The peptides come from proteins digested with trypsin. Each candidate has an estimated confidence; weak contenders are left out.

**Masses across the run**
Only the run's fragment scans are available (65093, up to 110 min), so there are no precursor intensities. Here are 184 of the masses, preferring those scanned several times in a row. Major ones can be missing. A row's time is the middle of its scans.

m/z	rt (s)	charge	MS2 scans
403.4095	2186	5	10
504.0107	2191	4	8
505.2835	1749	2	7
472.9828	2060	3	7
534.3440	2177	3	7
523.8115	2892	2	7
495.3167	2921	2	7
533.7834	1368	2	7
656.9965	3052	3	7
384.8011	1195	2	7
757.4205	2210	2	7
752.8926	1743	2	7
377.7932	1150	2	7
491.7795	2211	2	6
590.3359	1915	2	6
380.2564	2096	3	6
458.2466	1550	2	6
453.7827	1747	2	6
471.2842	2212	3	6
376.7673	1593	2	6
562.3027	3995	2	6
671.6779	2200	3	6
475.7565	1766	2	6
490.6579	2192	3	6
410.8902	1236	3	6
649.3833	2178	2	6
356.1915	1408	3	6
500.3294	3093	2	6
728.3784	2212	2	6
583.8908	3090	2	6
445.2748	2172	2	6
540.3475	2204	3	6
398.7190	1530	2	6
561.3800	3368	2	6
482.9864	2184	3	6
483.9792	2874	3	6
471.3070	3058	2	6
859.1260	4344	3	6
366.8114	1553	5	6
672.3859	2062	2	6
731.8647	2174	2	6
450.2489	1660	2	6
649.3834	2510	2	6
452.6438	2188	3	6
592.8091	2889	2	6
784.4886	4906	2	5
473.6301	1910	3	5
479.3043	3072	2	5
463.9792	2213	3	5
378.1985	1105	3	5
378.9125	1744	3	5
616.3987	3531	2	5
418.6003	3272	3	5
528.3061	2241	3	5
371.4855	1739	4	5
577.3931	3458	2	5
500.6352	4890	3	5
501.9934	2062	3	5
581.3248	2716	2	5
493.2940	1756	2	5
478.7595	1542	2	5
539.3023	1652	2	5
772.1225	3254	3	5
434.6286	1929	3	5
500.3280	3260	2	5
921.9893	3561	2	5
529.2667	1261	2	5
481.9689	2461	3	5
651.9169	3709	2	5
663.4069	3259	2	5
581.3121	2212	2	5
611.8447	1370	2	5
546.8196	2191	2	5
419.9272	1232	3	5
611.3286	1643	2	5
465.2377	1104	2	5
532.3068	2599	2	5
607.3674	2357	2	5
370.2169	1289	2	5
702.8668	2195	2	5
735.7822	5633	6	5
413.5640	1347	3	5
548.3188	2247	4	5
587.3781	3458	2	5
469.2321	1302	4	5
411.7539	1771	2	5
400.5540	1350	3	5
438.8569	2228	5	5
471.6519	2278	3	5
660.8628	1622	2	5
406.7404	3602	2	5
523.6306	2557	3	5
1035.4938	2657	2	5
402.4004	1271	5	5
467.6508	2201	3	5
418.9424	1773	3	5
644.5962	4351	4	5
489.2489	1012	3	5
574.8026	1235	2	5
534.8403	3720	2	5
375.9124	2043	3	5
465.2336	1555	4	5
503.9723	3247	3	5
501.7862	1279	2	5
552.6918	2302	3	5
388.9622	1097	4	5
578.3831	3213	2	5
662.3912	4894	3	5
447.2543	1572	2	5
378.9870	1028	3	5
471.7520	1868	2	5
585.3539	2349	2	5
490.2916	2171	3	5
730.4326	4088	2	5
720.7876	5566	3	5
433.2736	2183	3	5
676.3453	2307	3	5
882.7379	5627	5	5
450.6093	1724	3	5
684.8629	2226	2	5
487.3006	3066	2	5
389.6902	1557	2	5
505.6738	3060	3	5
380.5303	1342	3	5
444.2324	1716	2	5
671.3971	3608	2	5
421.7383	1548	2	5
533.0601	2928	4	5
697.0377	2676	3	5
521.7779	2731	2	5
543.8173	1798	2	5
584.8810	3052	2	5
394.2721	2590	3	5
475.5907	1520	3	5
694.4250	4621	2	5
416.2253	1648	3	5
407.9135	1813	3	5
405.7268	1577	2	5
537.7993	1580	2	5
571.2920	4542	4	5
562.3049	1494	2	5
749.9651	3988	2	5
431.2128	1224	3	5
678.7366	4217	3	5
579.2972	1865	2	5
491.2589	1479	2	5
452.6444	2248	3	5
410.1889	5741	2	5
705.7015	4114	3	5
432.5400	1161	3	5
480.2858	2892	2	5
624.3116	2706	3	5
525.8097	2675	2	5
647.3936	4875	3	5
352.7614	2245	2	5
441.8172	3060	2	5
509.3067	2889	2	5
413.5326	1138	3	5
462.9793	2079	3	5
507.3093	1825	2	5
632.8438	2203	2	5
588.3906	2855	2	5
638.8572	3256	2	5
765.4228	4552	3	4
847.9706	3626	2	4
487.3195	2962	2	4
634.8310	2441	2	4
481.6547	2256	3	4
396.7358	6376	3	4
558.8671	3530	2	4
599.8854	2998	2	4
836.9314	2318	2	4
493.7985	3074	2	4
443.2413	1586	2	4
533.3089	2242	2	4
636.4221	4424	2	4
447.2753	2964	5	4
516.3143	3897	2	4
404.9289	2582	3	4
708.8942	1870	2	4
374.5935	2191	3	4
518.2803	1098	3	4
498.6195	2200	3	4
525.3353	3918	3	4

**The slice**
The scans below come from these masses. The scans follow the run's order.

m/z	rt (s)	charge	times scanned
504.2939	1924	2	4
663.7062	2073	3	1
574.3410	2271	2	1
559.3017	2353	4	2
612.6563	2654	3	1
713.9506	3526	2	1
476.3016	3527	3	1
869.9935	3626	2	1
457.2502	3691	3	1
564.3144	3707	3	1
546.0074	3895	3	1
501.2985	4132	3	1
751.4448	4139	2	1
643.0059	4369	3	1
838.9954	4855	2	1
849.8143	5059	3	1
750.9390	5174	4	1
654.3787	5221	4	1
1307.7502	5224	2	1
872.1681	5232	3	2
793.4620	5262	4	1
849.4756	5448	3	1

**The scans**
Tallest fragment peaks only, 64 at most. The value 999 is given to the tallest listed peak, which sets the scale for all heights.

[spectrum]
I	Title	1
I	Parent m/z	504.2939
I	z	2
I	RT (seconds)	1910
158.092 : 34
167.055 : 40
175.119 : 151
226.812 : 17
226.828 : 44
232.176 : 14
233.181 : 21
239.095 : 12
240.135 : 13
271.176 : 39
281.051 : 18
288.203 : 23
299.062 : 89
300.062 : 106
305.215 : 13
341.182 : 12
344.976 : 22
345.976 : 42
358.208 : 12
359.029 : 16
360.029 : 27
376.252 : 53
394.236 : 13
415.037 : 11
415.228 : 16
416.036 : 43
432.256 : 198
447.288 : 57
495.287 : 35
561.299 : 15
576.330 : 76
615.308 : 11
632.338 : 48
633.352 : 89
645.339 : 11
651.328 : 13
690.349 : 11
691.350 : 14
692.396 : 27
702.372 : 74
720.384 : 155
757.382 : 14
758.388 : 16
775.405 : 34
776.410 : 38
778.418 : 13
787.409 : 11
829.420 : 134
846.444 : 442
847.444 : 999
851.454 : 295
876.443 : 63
Suggested sequence: [TMTpro]-AAEGSLR
Certainty: 99%
Annotation:
432.256 → y4
720.384 → b5
175.119 → y1
633.352 → b4
576.330 → b3
702.372 → b5-H2O
447.288 → b2
376.252 → b1
632.338 → y6
271.176 → y2-NH3
495.287 → precursor-H2O^2
158.092 → y1-NH3
288.203 → y2
415.228 → y4-NH3
561.299 → y5
305.215 → intact tag
358.208 → y3-NH3
615.308 → y6-NH3

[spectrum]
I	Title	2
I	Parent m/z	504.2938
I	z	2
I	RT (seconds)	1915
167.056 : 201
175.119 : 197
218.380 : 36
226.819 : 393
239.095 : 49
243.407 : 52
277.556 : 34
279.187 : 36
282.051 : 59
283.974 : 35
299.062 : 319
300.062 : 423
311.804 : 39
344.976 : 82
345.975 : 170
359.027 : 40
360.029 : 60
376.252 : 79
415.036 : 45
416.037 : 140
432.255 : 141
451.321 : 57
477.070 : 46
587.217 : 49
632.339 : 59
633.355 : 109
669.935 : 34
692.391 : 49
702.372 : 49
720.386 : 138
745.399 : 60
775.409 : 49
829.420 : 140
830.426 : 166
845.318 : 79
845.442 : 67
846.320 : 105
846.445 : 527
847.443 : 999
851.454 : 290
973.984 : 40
Same precursor as scan 1 and at about the same time. Recurring here: that scan's b1, b4, b5, y1, y4 and y6.
Suggested sequence: [TMTpro]-AAEGSLR
Certainty: 90%
Annotation:
175.119 → y1
432.255 → y4
720.386 → b5
633.355 → b4
376.252 → b1
632.339 → y6
692.391 → a5
702.372 → b5-H2O

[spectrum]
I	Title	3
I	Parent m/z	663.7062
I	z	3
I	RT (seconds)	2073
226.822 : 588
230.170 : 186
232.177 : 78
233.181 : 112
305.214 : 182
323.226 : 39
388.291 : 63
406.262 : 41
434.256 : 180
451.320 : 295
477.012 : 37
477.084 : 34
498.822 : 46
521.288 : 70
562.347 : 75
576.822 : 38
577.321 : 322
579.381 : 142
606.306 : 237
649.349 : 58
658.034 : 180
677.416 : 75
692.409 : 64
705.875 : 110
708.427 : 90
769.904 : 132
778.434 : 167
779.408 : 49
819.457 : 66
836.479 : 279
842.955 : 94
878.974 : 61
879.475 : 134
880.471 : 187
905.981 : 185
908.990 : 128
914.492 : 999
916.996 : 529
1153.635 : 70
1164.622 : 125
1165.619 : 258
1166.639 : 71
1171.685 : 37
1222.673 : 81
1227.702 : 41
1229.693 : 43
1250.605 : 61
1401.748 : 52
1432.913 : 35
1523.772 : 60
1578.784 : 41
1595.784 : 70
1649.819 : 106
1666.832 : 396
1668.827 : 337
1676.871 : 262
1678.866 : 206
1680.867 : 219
Suggested sequence: [TMTpro]-EGDK[TMTpro]DQEQK[TMTpro]
Certainty: 99%
Annotation:
577.321 → b5^2
451.320 → y1
836.479 → y4
606.306 → b3
305.214 → intact tag
434.256 → b1
658.034 → precursor-NH3^3
778.434 → y8^2
579.381 → y2
769.904 → b8^2
705.875 → b7^2
708.427 → y3
562.347 → y2-NH3
1153.635 → b5
819.457 → y4-NH3
692.409 → y6^2
406.262 → a1

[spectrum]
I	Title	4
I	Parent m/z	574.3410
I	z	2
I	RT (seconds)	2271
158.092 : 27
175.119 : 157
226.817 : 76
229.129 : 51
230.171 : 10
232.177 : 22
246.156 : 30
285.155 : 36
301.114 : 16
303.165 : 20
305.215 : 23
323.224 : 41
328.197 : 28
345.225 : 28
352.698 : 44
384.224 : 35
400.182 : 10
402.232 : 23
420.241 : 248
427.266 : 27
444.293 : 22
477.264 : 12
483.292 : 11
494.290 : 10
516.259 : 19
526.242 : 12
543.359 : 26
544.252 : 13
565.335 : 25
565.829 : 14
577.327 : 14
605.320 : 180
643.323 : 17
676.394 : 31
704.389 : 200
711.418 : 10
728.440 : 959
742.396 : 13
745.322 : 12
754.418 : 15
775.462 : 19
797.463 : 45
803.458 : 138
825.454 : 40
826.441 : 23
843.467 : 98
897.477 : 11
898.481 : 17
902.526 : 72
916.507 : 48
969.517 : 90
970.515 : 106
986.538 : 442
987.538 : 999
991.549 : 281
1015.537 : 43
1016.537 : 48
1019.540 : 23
Suggested sequence: [TMTpro]-N[Deamidated]GQVVVAR
Certainty: 99%
Annotation:
728.440 → y7
420.241 → b1
704.389 → b4
605.320 → b3
175.119 → y1
803.458 → b5
902.526 → b6
229.129 → y2-NH3
285.155 → internal-GQV
384.224 → internal-GQVV
676.394 → a4
246.156 → y2
328.197 → y3-NH3
345.225 → y3
158.092 → y1-NH3
427.266 → y4-NH3
543.359 → y5
565.335 → precursor-H2O^2
305.215 → intact tag
444.293 → y4
775.462 → a5
565.829 → precursor-NH3^2
577.327 → a3
477.264 → b2
711.418 → y7-NH3

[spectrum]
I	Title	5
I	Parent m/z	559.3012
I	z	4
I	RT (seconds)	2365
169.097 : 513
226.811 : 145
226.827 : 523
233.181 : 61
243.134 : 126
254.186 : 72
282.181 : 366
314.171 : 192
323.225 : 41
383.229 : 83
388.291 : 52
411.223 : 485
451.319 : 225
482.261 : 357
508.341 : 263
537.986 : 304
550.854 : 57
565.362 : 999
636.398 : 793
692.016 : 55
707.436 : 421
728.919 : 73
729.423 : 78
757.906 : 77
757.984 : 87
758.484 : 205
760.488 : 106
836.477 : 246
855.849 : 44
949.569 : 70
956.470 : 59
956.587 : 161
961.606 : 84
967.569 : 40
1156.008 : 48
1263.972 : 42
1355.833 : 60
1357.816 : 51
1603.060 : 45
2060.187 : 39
Suggested sequence: no peptide assigned

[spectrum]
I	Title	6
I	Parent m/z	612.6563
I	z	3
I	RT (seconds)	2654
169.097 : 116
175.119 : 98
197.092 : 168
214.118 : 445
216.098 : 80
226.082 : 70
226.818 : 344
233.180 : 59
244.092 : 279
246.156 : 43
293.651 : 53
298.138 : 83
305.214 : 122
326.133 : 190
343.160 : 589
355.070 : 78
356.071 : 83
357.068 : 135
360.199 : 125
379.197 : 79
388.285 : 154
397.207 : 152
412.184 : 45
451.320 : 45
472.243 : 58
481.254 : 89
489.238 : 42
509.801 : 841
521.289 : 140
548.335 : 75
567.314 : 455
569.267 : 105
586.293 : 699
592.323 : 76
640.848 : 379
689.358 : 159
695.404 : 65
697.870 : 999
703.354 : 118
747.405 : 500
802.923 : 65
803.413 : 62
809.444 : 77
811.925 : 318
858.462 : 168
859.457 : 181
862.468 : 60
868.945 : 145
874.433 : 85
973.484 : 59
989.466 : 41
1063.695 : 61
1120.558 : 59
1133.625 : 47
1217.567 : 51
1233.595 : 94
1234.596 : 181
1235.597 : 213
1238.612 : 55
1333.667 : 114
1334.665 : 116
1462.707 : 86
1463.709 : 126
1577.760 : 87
Suggested sequence: VNEVNFDK[TMTpro]PENAR
Certainty: 99%
Annotation:
697.870 → y9^2
509.801 → y6^2
586.293 → y5
343.160 → b3
747.405 → y10^2
567.314 → y7^2
214.118 → b2
640.848 → y8^2
811.925 → y11^2
244.092 → internal-NE
326.133 → b3-NH3
197.092 → b2-NH3
689.358 → y9-NH3^2
868.945 → y12^2
360.199 → y3
305.214 → intact tag
569.267 → y5-NH3
175.119 → y1
216.098 → internal-NE-CO
809.444 → internal-NFDK[TMTpro]
548.335 → internal-DK[TMTpro]
226.082 → internal-NE-H2O
802.923 → y11-H2O^2
695.404 → internal-FDK[TMTpro]
803.413 → y11-NH3^2
293.651 → y5^2
1133.625 → y7
412.184 → internal-PENA
246.156 → y2
489.238 → y4

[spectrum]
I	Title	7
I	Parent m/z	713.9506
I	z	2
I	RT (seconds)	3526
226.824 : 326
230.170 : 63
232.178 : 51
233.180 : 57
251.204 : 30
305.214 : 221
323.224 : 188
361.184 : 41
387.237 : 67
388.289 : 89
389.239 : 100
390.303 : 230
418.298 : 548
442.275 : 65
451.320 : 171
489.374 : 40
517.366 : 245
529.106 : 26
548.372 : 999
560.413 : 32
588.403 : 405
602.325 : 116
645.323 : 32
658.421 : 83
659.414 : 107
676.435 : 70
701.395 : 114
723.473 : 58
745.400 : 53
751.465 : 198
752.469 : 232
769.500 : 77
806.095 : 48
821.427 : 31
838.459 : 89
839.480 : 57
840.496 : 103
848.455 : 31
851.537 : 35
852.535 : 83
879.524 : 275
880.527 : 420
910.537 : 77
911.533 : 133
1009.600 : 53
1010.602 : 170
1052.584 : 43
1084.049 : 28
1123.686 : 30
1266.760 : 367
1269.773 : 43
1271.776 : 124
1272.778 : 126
Suggested sequence: [TMTpro]-IVAYQPK[TMTpro]
Certainty: 99%
Annotation:
548.372 → y2
418.298 → b1
588.403 → b3
879.524 → b5
517.366 → b2
390.303 → a1
305.214 → intact tag
751.465 → b4
451.320 → y1
658.421 → y3-H2O
910.537 → y5
676.435 → y3
723.473 → a4
1009.600 → y6
489.374 → a2
560.413 → a3

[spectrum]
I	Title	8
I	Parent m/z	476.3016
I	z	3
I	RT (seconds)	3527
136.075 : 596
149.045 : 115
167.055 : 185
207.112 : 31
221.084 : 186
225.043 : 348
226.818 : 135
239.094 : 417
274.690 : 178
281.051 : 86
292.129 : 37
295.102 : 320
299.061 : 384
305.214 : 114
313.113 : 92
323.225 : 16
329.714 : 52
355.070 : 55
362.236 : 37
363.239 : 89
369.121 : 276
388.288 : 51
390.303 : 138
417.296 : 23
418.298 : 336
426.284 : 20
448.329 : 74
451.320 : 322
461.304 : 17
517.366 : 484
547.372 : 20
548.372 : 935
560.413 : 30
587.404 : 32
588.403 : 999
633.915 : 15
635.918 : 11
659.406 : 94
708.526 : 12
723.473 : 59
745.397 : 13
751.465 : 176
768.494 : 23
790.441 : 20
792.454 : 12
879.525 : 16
The same neutral mass as scan 7, at another charge and at about the same time. Shared peaks include that scan's b1, b2, b3, b4, b5, y1 and y2.
Suggested sequence: [TMTpro]-IVAYQPK[TMTpro]
Certainty: 98%
Annotation:
588.403 → b3
548.372 → y2
136.075 → imm. Y
517.366 → b2
418.298 → b1
451.320 → y1
274.690 → y2^2
751.465 → b4
390.303 → a1
305.214 → intact tag
659.406 → y3-NH3
723.473 → a4
292.129 → internal-YQ
560.413 → a3
879.525 → b5

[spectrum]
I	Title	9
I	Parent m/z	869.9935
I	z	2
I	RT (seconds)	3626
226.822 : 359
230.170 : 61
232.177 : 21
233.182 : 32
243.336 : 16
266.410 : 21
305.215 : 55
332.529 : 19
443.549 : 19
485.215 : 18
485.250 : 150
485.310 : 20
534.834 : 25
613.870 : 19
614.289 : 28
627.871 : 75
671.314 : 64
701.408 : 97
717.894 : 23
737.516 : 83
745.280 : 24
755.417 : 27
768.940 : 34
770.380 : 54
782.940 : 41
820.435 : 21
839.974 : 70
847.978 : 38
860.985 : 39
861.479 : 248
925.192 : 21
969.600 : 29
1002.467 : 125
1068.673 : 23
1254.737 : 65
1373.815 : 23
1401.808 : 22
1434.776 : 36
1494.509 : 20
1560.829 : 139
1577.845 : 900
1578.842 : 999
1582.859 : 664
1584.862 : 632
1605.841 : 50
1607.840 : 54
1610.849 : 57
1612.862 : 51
Suggested sequence: [TMTpro]-K[TMTpro]MTVGEFYR
Certainty: 99%
Annotation:
861.479 → precursor-NH3^2
485.250 → y3
1002.467 → y8
701.408 → b7^2
737.516 → b1
627.871 → b6^2
1254.737 → b6
671.314 → y5
305.215 → intact tag
770.380 → y6
782.940 → b8^2
860.985 → precursor-H2O^2
969.600 → b3
614.289 → y4
534.834 → b4^2
1068.673 → b4
1373.815 → a7
1401.808 → b7

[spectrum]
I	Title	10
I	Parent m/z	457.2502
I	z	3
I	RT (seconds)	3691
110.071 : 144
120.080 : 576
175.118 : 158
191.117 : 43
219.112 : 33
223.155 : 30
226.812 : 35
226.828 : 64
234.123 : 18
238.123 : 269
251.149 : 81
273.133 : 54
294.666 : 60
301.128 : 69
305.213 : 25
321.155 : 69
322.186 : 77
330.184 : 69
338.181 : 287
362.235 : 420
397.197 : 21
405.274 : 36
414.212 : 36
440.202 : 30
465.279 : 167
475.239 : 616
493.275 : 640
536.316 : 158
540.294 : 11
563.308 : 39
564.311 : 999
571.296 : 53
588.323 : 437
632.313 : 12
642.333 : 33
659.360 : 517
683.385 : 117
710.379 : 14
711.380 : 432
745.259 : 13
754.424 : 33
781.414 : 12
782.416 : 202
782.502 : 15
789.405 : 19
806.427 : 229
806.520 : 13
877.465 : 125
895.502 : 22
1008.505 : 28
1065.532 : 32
Suggested sequence: [TMTpro]-GMAFALHYR
Certainty: 99%
Annotation:
564.311 → b3
493.275 → b2
475.239 → y3
120.080 → imm. F
659.360 → y5
588.323 → y4
711.380 → b4
362.235 → b1
338.181 → y2
238.123 → y3^2
806.427 → y6
782.416 → b5
465.279 → a2
536.316 → a3
175.118 → y1
110.071 → imm. H
877.465 → y7
683.385 → a4
251.149 → internal-LH
322.186 → internal-ALH
330.184 → y5^2
301.128 → internal-HY
321.155 → y2-NH3
294.666 → y4^2
273.133 → internal-HY-CO
571.296 → y4-NH3
191.117 → internal-AF-CO
414.212 → internal-LHY
642.333 → y5-NH3
219.112 → internal-AF
754.424 → a5
223.155 → internal-LH-CO
1008.505 → y8
305.213 → intact tag
895.502 → b6
789.405 → y6-NH3

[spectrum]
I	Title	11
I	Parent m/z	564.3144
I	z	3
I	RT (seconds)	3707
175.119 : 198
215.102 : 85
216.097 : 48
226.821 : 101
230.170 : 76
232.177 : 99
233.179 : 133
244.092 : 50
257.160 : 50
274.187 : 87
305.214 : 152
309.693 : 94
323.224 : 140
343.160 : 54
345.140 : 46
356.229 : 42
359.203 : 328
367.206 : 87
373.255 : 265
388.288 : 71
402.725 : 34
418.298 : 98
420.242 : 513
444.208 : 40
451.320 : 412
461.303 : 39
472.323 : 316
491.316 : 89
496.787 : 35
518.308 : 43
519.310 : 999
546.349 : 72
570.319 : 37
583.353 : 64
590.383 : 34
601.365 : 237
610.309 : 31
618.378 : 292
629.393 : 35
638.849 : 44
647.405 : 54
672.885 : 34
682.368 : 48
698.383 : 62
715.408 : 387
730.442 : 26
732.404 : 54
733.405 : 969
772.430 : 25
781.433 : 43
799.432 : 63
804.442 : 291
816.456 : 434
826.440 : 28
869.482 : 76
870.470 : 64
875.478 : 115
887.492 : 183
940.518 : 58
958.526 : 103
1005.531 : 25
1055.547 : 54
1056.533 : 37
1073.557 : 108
Suggested sequence: [TMTpro]-DVVDAATNEVVVR
Certainty: 99%
Annotation:
519.310 → b2
733.405 → b4
420.242 → b1
816.456 → y7
715.408 → y6
472.323 → y4
618.378 → b3
804.442 → b5
373.255 → y3
601.365 → y5
175.119 → y1
887.492 → y8
305.214 → intact tag
875.478 → b6
1073.557 → y10
958.526 → y9
491.316 → a2
274.187 → y2
215.102 → internal-VD
869.482 → y8-H2O
870.470 → y8-NH3
583.353 → y5-H2O
799.432 → y7-NH3
698.383 → y6-NH3
940.518 → y9-H2O
343.160 → internal-NEV
1055.547 → y10-H2O
244.092 → internal-NE
257.160 → y2-NH3
216.097 → internal-TN
345.140 → internal-TNE
356.229 → y3-NH3
444.208 → internal-TNEV
1056.533 → y10-NH3
590.383 → a3

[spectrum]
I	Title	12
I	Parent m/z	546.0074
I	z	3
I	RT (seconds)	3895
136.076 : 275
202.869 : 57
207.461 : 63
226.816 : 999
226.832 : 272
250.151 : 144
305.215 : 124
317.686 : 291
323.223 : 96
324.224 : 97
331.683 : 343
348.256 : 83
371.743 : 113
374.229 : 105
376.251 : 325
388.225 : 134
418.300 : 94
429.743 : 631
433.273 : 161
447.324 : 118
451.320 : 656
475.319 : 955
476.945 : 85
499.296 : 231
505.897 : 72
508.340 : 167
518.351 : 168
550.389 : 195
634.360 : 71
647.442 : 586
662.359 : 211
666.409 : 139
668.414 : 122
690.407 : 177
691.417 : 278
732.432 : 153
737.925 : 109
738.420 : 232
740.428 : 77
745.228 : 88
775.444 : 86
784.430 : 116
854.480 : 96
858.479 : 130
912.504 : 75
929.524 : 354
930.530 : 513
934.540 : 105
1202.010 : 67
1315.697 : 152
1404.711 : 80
Suggested sequence: [TMTpro]-HGYLTIPVK[TMTpro]
Certainty: 99%
Annotation:
451.320 → y1
429.743 → b5-H2O^2
647.442 → y3
331.683 → b3^2
136.076 → imm. Y
499.296 → b2
662.359 → b3
550.389 → y2
250.151 → b2^2
388.225 → b4^2
858.479 → b5-H2O
305.215 → intact tag
324.224 → y3^2
775.444 → b4
634.360 → a3

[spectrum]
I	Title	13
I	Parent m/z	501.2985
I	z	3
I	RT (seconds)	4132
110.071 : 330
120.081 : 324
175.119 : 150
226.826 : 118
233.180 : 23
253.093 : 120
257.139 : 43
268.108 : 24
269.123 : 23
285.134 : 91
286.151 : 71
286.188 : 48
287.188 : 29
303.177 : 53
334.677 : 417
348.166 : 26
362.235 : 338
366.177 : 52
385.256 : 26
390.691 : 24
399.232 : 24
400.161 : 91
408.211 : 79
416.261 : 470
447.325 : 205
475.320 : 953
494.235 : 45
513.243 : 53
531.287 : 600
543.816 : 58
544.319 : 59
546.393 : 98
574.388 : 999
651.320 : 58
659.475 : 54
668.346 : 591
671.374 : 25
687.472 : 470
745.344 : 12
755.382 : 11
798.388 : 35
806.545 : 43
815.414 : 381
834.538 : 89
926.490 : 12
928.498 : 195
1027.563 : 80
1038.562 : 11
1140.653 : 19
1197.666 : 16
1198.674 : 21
Suggested sequence: [TMTpro]-GIVLFHDIQR
Certainty: 99%
Annotation:
574.388 → b3
475.320 → b2
531.287 → y4
668.346 → y5
416.261 → y3
687.472 → b4
334.677 → y5^2
815.414 → y6
362.235 → b1
110.071 → imm. H
120.081 → imm. F
447.325 → a2
928.498 → y7
175.119 → y1
253.093 → internal-HD
546.393 → a3
400.161 → internal-FHD
285.134 → internal-FH
834.538 → b5
1027.563 → y8
408.211 → y6^2
286.151 → y2-NH3
544.319 → b7^2 13C
543.816 → b7^2
651.320 → y5-NH3
659.475 → a4
513.243 → internal-LFHD
303.177 → y2
366.177 → internal-HDI
494.235 → internal-HDIQ
806.545 → a5
257.139 → y4-H2O^2
798.388 → y6-NH3
399.232 → y3-NH3
1140.653 → y9

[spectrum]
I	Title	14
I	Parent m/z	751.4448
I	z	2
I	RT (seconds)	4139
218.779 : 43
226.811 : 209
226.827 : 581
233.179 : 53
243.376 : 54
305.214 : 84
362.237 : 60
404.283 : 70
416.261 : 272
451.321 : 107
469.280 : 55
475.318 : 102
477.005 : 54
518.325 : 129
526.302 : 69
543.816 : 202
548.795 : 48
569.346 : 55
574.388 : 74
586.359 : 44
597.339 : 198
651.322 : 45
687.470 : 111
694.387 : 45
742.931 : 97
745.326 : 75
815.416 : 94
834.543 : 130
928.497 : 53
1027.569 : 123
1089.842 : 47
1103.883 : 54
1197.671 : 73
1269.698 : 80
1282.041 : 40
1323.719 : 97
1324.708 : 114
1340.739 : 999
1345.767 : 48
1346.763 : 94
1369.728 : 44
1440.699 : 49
Same neutral mass as scan 13, at another charge and at about the same time. Recurring here: scan 13's b3, b4, b5, b7^2, y3, y6, y7 and y8.
Suggested sequence: [TMTpro]-GIVLFHDIQR
Certainty: 99%
Annotation:
416.261 → y3
543.816 → b7^2
834.543 → b5
1027.569 → y8
687.470 → b4
475.318 → b2
742.931 → precursor-NH3^2
815.416 → y6
305.214 → intact tag
574.388 → b3
362.237 → b1
928.497 → y7
651.322 → y5-NH3

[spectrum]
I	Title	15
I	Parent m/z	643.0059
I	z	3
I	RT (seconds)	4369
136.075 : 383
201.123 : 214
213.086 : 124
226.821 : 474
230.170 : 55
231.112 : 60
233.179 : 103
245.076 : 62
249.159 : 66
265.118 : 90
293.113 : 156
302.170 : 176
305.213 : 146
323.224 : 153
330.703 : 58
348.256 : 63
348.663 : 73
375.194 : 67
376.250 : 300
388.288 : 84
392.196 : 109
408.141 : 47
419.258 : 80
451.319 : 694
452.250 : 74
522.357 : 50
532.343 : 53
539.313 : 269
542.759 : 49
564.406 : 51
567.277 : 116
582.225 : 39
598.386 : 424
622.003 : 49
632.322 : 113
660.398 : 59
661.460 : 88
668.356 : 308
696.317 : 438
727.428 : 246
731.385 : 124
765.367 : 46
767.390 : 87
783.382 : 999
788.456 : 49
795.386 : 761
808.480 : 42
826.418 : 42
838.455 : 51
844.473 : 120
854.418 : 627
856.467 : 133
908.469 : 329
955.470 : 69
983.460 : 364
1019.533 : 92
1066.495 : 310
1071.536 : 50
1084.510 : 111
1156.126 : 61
Suggested sequence: [TMTpro]-M[Oxidation]DEVIYEEFK[TMTpro]
Certainty: 99%
Annotation:
795.386 → b4
451.319 → y1
696.317 → b3
598.386 → y2
136.075 → imm. Y
908.469 → b5
727.428 → y3
305.213 → intact tag
856.467 → y4
731.385 → b4-CH4SO
844.473 → b5-CH4SO
567.277 → b2
632.322 → b3-CH4SO
1019.533 → y5
767.390 → a4
452.250 → b1
838.455 → y4-H2O
1071.536 → b6

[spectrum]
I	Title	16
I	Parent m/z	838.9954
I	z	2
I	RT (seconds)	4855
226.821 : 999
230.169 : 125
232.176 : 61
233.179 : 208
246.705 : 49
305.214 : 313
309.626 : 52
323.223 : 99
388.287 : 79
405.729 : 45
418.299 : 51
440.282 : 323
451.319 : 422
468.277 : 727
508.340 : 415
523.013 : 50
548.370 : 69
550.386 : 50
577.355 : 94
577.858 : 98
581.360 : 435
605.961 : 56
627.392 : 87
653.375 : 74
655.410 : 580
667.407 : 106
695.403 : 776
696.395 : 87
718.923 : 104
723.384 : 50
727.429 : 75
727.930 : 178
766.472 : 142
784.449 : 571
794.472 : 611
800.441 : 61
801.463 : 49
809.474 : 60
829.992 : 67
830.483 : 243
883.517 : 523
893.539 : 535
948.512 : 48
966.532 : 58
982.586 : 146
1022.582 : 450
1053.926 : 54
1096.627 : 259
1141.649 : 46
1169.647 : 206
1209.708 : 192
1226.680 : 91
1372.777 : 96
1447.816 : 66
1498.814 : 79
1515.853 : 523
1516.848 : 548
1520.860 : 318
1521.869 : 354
Suggested sequence: [TMTpro]-YLNVVEFGK[TMTpro]
Certainty: 99%
Annotation:
695.403 → b3
468.277 → b1
794.472 → b4
655.410 → y3
784.449 → y4
893.539 → b5
883.517 → y5
1022.582 → b6
581.360 → b2
451.319 → y1
508.340 → y2
440.282 → a1
305.214 → intact tag
1096.627 → y7
830.483 → precursor-NH3^2
1169.647 → b7
1209.708 → y8
982.586 → y6
766.472 → a4
667.407 → a3
1226.680 → b8
829.992 → precursor-H2O^2
1141.649 → a7

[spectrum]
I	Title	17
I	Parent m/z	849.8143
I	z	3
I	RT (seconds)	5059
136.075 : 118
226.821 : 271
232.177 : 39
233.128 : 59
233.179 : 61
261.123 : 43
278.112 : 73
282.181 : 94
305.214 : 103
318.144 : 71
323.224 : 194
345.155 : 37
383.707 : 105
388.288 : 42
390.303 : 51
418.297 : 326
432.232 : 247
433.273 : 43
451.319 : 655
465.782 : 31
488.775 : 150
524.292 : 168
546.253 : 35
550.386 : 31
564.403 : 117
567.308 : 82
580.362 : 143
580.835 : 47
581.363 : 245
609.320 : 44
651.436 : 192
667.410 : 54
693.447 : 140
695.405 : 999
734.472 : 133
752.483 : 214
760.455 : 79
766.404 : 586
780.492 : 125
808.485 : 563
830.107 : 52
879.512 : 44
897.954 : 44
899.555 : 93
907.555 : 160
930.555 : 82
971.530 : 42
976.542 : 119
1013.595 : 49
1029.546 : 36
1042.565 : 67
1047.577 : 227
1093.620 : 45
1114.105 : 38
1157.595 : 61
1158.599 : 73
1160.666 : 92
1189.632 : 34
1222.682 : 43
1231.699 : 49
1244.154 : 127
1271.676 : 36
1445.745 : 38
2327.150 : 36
Suggested sequence: [TMTpro]-FDQAPLAIASSQNFTSIK[TMTpro] isolated at M+1
Certainty: 90%
Annotation:
451.319 → y1
766.404 → b4
1047.577 → b7
752.483 → y4
651.436 → y3
734.472 → y4-H2O
976.542 → b6
564.403 → y2
305.214 → intact tag
282.181 → internal-APL
899.555 → y5
1160.666 → b8
567.308 → b2
1013.595 → y6
1231.699 → b9

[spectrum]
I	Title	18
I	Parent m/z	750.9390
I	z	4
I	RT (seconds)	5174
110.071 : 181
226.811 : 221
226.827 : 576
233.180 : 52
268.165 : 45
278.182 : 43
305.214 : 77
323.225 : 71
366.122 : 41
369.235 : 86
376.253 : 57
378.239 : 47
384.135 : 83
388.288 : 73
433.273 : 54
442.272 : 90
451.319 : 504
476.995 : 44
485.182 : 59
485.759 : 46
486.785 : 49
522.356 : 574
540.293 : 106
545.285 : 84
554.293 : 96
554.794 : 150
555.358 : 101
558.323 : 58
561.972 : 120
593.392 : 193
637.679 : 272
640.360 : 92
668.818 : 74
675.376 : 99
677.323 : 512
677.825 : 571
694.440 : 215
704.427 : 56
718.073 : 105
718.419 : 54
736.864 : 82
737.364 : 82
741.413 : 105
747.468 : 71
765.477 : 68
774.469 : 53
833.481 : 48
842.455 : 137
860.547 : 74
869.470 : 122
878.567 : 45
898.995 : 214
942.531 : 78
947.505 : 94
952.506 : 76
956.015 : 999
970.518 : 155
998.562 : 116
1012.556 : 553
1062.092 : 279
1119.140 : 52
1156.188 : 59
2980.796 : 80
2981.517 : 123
Suggested sequence: [TMTpro]-HIISINDLSRDDLNLVLATAAK[TMTpro]
Certainty: 99%
Annotation:
956.015 → b14^2
522.356 → y2
1012.556 → b15^2
451.319 → y1
1062.092 → b16^2
637.679 → b14^3
694.440 → y4
898.995 → b13^2
593.392 → y3
110.071 → imm. H
842.455 → b12^2
561.972 → b12^3
555.358 → b2
675.376 → b15^3
947.505 → b14-NH3^2
442.272 → b1
369.235 → b4-H2O^2
305.214 → intact tag
860.547 → y6-H2O
747.468 → y5-H2O
765.477 → y5
718.419 → b10-H2O^2
378.239 → b4^2
878.567 → y6
278.182 → b2^2

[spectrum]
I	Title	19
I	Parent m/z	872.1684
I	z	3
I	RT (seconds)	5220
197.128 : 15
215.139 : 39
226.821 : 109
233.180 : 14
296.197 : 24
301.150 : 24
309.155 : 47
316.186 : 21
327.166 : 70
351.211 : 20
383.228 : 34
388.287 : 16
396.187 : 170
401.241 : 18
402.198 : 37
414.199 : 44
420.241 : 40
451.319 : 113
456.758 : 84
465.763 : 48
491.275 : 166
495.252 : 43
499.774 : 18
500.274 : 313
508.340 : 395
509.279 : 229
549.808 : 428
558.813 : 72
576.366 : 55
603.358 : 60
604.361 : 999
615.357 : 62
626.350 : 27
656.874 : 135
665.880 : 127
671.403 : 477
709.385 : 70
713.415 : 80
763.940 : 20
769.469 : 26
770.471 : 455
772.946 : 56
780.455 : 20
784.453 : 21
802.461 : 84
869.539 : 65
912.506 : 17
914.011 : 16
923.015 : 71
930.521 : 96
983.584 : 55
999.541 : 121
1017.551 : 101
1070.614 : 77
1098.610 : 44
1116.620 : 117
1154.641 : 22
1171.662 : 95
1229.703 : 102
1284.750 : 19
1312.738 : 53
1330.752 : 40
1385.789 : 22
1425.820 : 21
Suggested sequence: [TMTpro]-DAIPTQSVLTITSNVVYGK[TMTpro]
Certainty: 99%
Annotation:
604.361 → b3
671.403 → y3
770.471 → y4
508.340 → y2
491.275 → b2
999.541 → b7-H2O
1116.620 → b8
451.319 → y1
1229.703 → b9
1017.551 → b7
930.521 → b6
1171.662 → y8
802.461 → b5
1070.614 → y7
327.166 → internal-PTQ
869.539 → y5
576.366 → a3
983.584 → y6
1312.738 → b10-H2O
309.155 → internal-PTQ-H2O
1098.610 → b8-H2O
414.199 → internal-PTQS
420.241 → b1
1330.752 → b10
215.139 → internal-LT
402.198 → internal-TSNV
383.228 → internal-AIPT
626.350 → internal-PTQSVL
301.150 → internal-SNV
1385.789 → y10
1154.641 → y8-NH3
316.186 → internal-TIT
784.453 → b5-H2O
1425.820 → b11-H2O
1284.750 → y9
401.241 → internal-SVLT
912.506 → b6-H2O
197.128 → internal-LT-H2O

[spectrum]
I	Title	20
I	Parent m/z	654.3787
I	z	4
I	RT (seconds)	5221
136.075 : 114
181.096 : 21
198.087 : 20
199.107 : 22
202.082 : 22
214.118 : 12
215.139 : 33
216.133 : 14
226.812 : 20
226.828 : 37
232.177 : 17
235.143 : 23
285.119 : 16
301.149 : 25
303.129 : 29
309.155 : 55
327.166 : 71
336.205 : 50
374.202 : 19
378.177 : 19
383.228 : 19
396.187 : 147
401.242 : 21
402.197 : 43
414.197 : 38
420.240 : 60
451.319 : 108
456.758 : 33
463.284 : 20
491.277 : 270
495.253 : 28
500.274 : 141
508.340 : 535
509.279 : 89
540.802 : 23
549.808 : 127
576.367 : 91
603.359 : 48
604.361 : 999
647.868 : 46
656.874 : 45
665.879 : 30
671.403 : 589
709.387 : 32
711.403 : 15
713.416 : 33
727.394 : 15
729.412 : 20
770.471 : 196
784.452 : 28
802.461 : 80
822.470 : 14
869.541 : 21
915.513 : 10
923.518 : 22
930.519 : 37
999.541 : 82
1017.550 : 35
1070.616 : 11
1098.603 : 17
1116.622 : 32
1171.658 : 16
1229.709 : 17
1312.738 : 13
The same neutral mass as scan 19, at another charge and at about the same time. Recurring here: that scan's b9, y1, y2, y3, y4, y5, y7 and y8.
Suggested sequence: [TMTpro]-DAIPTQSVLTITSNVVYGK[TMTpro]
Certainty: 99%
Annotation:
604.361 → b3
671.403 → y3
508.340 → y2
491.277 → b2
770.471 → y4
136.075 → imm. Y
451.319 → y1
576.367 → a3
999.541 → b7-H2O
802.461 → b5
327.166 → internal-PTQ
420.240 → b1
309.155 → internal-PTQ-H2O
336.205 → y3^2
402.197 → internal-TSNV
414.197 → internal-PTQS
930.519 → b6
1017.550 → b7
215.139 → internal-LT
1116.622 → b8
303.129 → internal-TSN
784.452 → b5-H2O
301.149 → internal-SNV
202.082 → internal-SN
199.107 → internal-PT
181.096 → internal-PT-H2O
869.541 → y5
463.284 → a2
383.228 → internal-AIPT
1229.709 → b9
1098.603 → b8-H2O
1171.658 → y8
285.119 → internal-TSN-H2O
1312.738 → b10-H2O
214.118 → internal-NV
1070.616 → y7

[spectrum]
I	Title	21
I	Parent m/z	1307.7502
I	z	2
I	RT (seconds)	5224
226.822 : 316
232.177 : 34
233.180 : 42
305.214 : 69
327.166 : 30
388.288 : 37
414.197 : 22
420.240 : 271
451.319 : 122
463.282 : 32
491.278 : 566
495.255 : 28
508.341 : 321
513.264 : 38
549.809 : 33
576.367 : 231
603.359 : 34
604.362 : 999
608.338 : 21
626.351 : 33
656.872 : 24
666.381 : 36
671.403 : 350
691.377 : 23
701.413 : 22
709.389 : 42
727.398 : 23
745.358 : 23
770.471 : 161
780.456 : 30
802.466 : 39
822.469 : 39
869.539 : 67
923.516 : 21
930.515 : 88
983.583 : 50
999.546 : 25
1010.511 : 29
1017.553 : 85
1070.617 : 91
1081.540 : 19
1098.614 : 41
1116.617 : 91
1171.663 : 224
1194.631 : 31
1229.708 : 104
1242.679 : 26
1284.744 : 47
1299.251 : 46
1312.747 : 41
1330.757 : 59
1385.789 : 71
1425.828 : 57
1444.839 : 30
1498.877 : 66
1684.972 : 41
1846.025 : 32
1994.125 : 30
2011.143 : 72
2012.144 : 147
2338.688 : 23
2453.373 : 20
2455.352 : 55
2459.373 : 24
The same neutral mass as scan 20, in a different charge state and at about the same time. The peaks in common include scan 20's b9, y1, y2, y3, y4, y5, y7 and y8.
Suggested sequence: [TMTpro]-DAIPTQSVLTITSNVVYGK[TMTpro]
Certainty: 99%
Annotation:
604.362 → b3
491.278 → b2
671.403 → y3
508.341 → y2
420.240 → b1
576.367 → a3
1171.663 → y8
770.471 → y4
2012.144 → y16 13C
451.319 → y1
1229.708 → b9
1070.617 → y7
1116.617 → b8
930.515 → b6
1017.553 → b7
2011.143 → y16
1385.789 → y10
305.214 → intact tag
869.539 → y5
1498.877 → y11
1330.757 → b10
1425.828 → b11-H2O
983.583 → y6
1284.744 → y9
1312.747 → b10-H2O
1098.614 → b8-H2O
1684.972 → y13
802.466 → b5
513.264 → internal-PTQSV
626.351 → internal-PTQSVL
463.282 → a2
327.166 → internal-PTQ
1994.125 → y16-NH3
999.546 → b7-H2O
701.413 → b4
414.197 → internal-PTQS

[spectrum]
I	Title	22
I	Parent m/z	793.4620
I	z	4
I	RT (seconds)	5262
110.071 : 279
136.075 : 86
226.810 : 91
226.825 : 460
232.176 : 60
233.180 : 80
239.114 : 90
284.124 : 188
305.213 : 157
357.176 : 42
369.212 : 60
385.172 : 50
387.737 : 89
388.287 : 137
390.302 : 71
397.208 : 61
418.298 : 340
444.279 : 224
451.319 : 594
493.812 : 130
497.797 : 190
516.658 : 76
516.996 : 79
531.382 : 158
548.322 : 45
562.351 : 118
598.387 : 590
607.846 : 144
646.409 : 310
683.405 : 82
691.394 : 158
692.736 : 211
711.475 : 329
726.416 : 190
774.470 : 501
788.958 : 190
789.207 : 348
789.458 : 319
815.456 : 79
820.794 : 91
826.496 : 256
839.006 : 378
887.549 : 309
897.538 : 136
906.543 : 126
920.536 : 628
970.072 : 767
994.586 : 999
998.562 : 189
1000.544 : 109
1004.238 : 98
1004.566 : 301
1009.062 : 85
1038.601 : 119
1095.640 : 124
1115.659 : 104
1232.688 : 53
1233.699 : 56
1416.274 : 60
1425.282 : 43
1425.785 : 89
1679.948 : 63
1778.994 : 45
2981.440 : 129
Suggested sequence: [TMTpro]-IIDQLVEK[TMTpro]EYVHTPADLFK[TMTpro]
Certainty: 99%
Annotation:
994.586 → y6
970.072 → b11^2
920.536 → b10^2
451.319 → y1
598.387 → y2
774.470 → b4
839.006 → b9^2
789.207 → precursor-NH3^4
418.298 → b1
711.475 → y3
789.458 → precursor-NH3^4 13C
646.409 → b3
887.549 → b5
110.071 → imm. H
826.496 → y4
692.736 → b12^3
726.416 → b13^3
788.958 → precursor-H2O^4
497.797 → y6^2
284.124 → internal-PAD
531.382 → b2
691.394 → internal-EK[TMTpro]E
305.213 → intact tag
607.846 → y8-H2O^2
897.538 → y5
1095.640 → y7
1038.601 → b12^2
562.351 → internal-EK[TMTpro]
1115.659 → b7
820.794 → b16^3
239.114 → internal-HT
136.075 → imm. Y
390.302 → a1
397.208 → internal-PADL
1233.699 → y8 13C
1232.688 → y8
385.172 → internal-TPAD
548.322 → y7^2
357.176 → internal-IDQ

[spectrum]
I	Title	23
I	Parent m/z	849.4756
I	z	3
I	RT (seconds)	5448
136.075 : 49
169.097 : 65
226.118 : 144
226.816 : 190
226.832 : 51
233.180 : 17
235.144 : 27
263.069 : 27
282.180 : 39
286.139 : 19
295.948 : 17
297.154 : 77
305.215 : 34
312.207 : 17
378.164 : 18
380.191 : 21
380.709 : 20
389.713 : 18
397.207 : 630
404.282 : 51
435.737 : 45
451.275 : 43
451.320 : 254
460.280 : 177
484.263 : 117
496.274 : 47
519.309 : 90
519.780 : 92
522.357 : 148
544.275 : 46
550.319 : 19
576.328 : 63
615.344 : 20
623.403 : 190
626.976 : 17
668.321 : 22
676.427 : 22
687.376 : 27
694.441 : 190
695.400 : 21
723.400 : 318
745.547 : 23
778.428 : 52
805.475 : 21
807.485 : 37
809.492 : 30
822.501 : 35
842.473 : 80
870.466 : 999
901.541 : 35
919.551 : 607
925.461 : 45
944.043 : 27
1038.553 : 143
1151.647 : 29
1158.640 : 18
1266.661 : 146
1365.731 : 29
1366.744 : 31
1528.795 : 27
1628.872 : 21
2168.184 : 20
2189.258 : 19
Suggested sequence: [TMTpro]-VDGFFPALDVYVPQATAK[TMTpro]
Certainty: 99%
Annotation:
870.466 → b5
397.207 → internal-PALD
919.551 → y6
723.400 → b4
451.320 → y1
694.441 → y4
623.403 → y3
460.280 → y6^2
522.357 → y2
1266.661 → b9
226.118 → internal-PQ
1038.553 → b7
519.309 → b2
842.473 → a5
297.154 → internal-PQA
169.097 → internal-PA
576.328 → b3
404.282 → b1
136.075 → imm. Y
496.274 → internal-PALDV
451.275 → y6-H2O^2
282.180 → internal-PAL
901.541 → y6-H2O
822.501 → y5
305.215 → intact tag
1366.744 → b10 13C
1365.731 → b10
1151.647 → b8
1528.795 → b11
676.427 → y4-H2O
695.400 → a4
805.475 → y5-NH3
378.164 → internal-DVY
312.207 → y3^2

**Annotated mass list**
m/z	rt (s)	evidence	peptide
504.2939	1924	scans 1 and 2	[TMTpro]-AAEGSLR
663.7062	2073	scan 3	[TMTpro]-EGDK[TMTpro]DQEQK[TMTpro]
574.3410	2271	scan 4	[TMTpro]-N[Deamidated]GQVVVAR
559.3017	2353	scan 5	not assigned
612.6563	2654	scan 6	VNEVNFDK[TMTpro]PENAR
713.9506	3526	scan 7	[TMTpro]-IVAYQPK[TMTpro]
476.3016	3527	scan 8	[TMTpro]-IVAYQPK[TMTpro]
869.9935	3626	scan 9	[TMTpro]-K[TMTpro]MTVGEFYR
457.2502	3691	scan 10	[TMTpro]-GMAFALHYR
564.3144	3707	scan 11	[TMTpro]-DVVDAATNEVVVR
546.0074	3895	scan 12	[TMTpro]-HGYLTIPVK[TMTpro]
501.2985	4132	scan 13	[TMTpro]-GIVLFHDIQR
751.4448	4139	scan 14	[TMTpro]-GIVLFHDIQR
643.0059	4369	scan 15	[TMTpro]-M[Oxidation]DEVIYEEFK[TMTpro]
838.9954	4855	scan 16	[TMTpro]-YLNVVEFGK[TMTpro]
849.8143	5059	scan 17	[TMTpro]-FDQAPLAIASSQNFTSIK[TMTpro] isolated at M+1
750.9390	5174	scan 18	[TMTpro]-HIISINDLSRDDLNLVLATAAK[TMTpro]
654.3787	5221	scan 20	[TMTpro]-DAIPTQSVLTITSNVVYGK[TMTpro]
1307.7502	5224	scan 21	[TMTpro]-DAIPTQSVLTITSNVVYGK[TMTpro]
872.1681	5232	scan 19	[TMTpro]-DAIPTQSVLTITSNVVYGK[TMTpro]
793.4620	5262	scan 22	[TMTpro]-IIDQLVEK[TMTpro]EYVHTPADLFK[TMTpro]
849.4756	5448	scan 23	[TMTpro]-VDGFFPALDVYVPQATAK[TMTpro]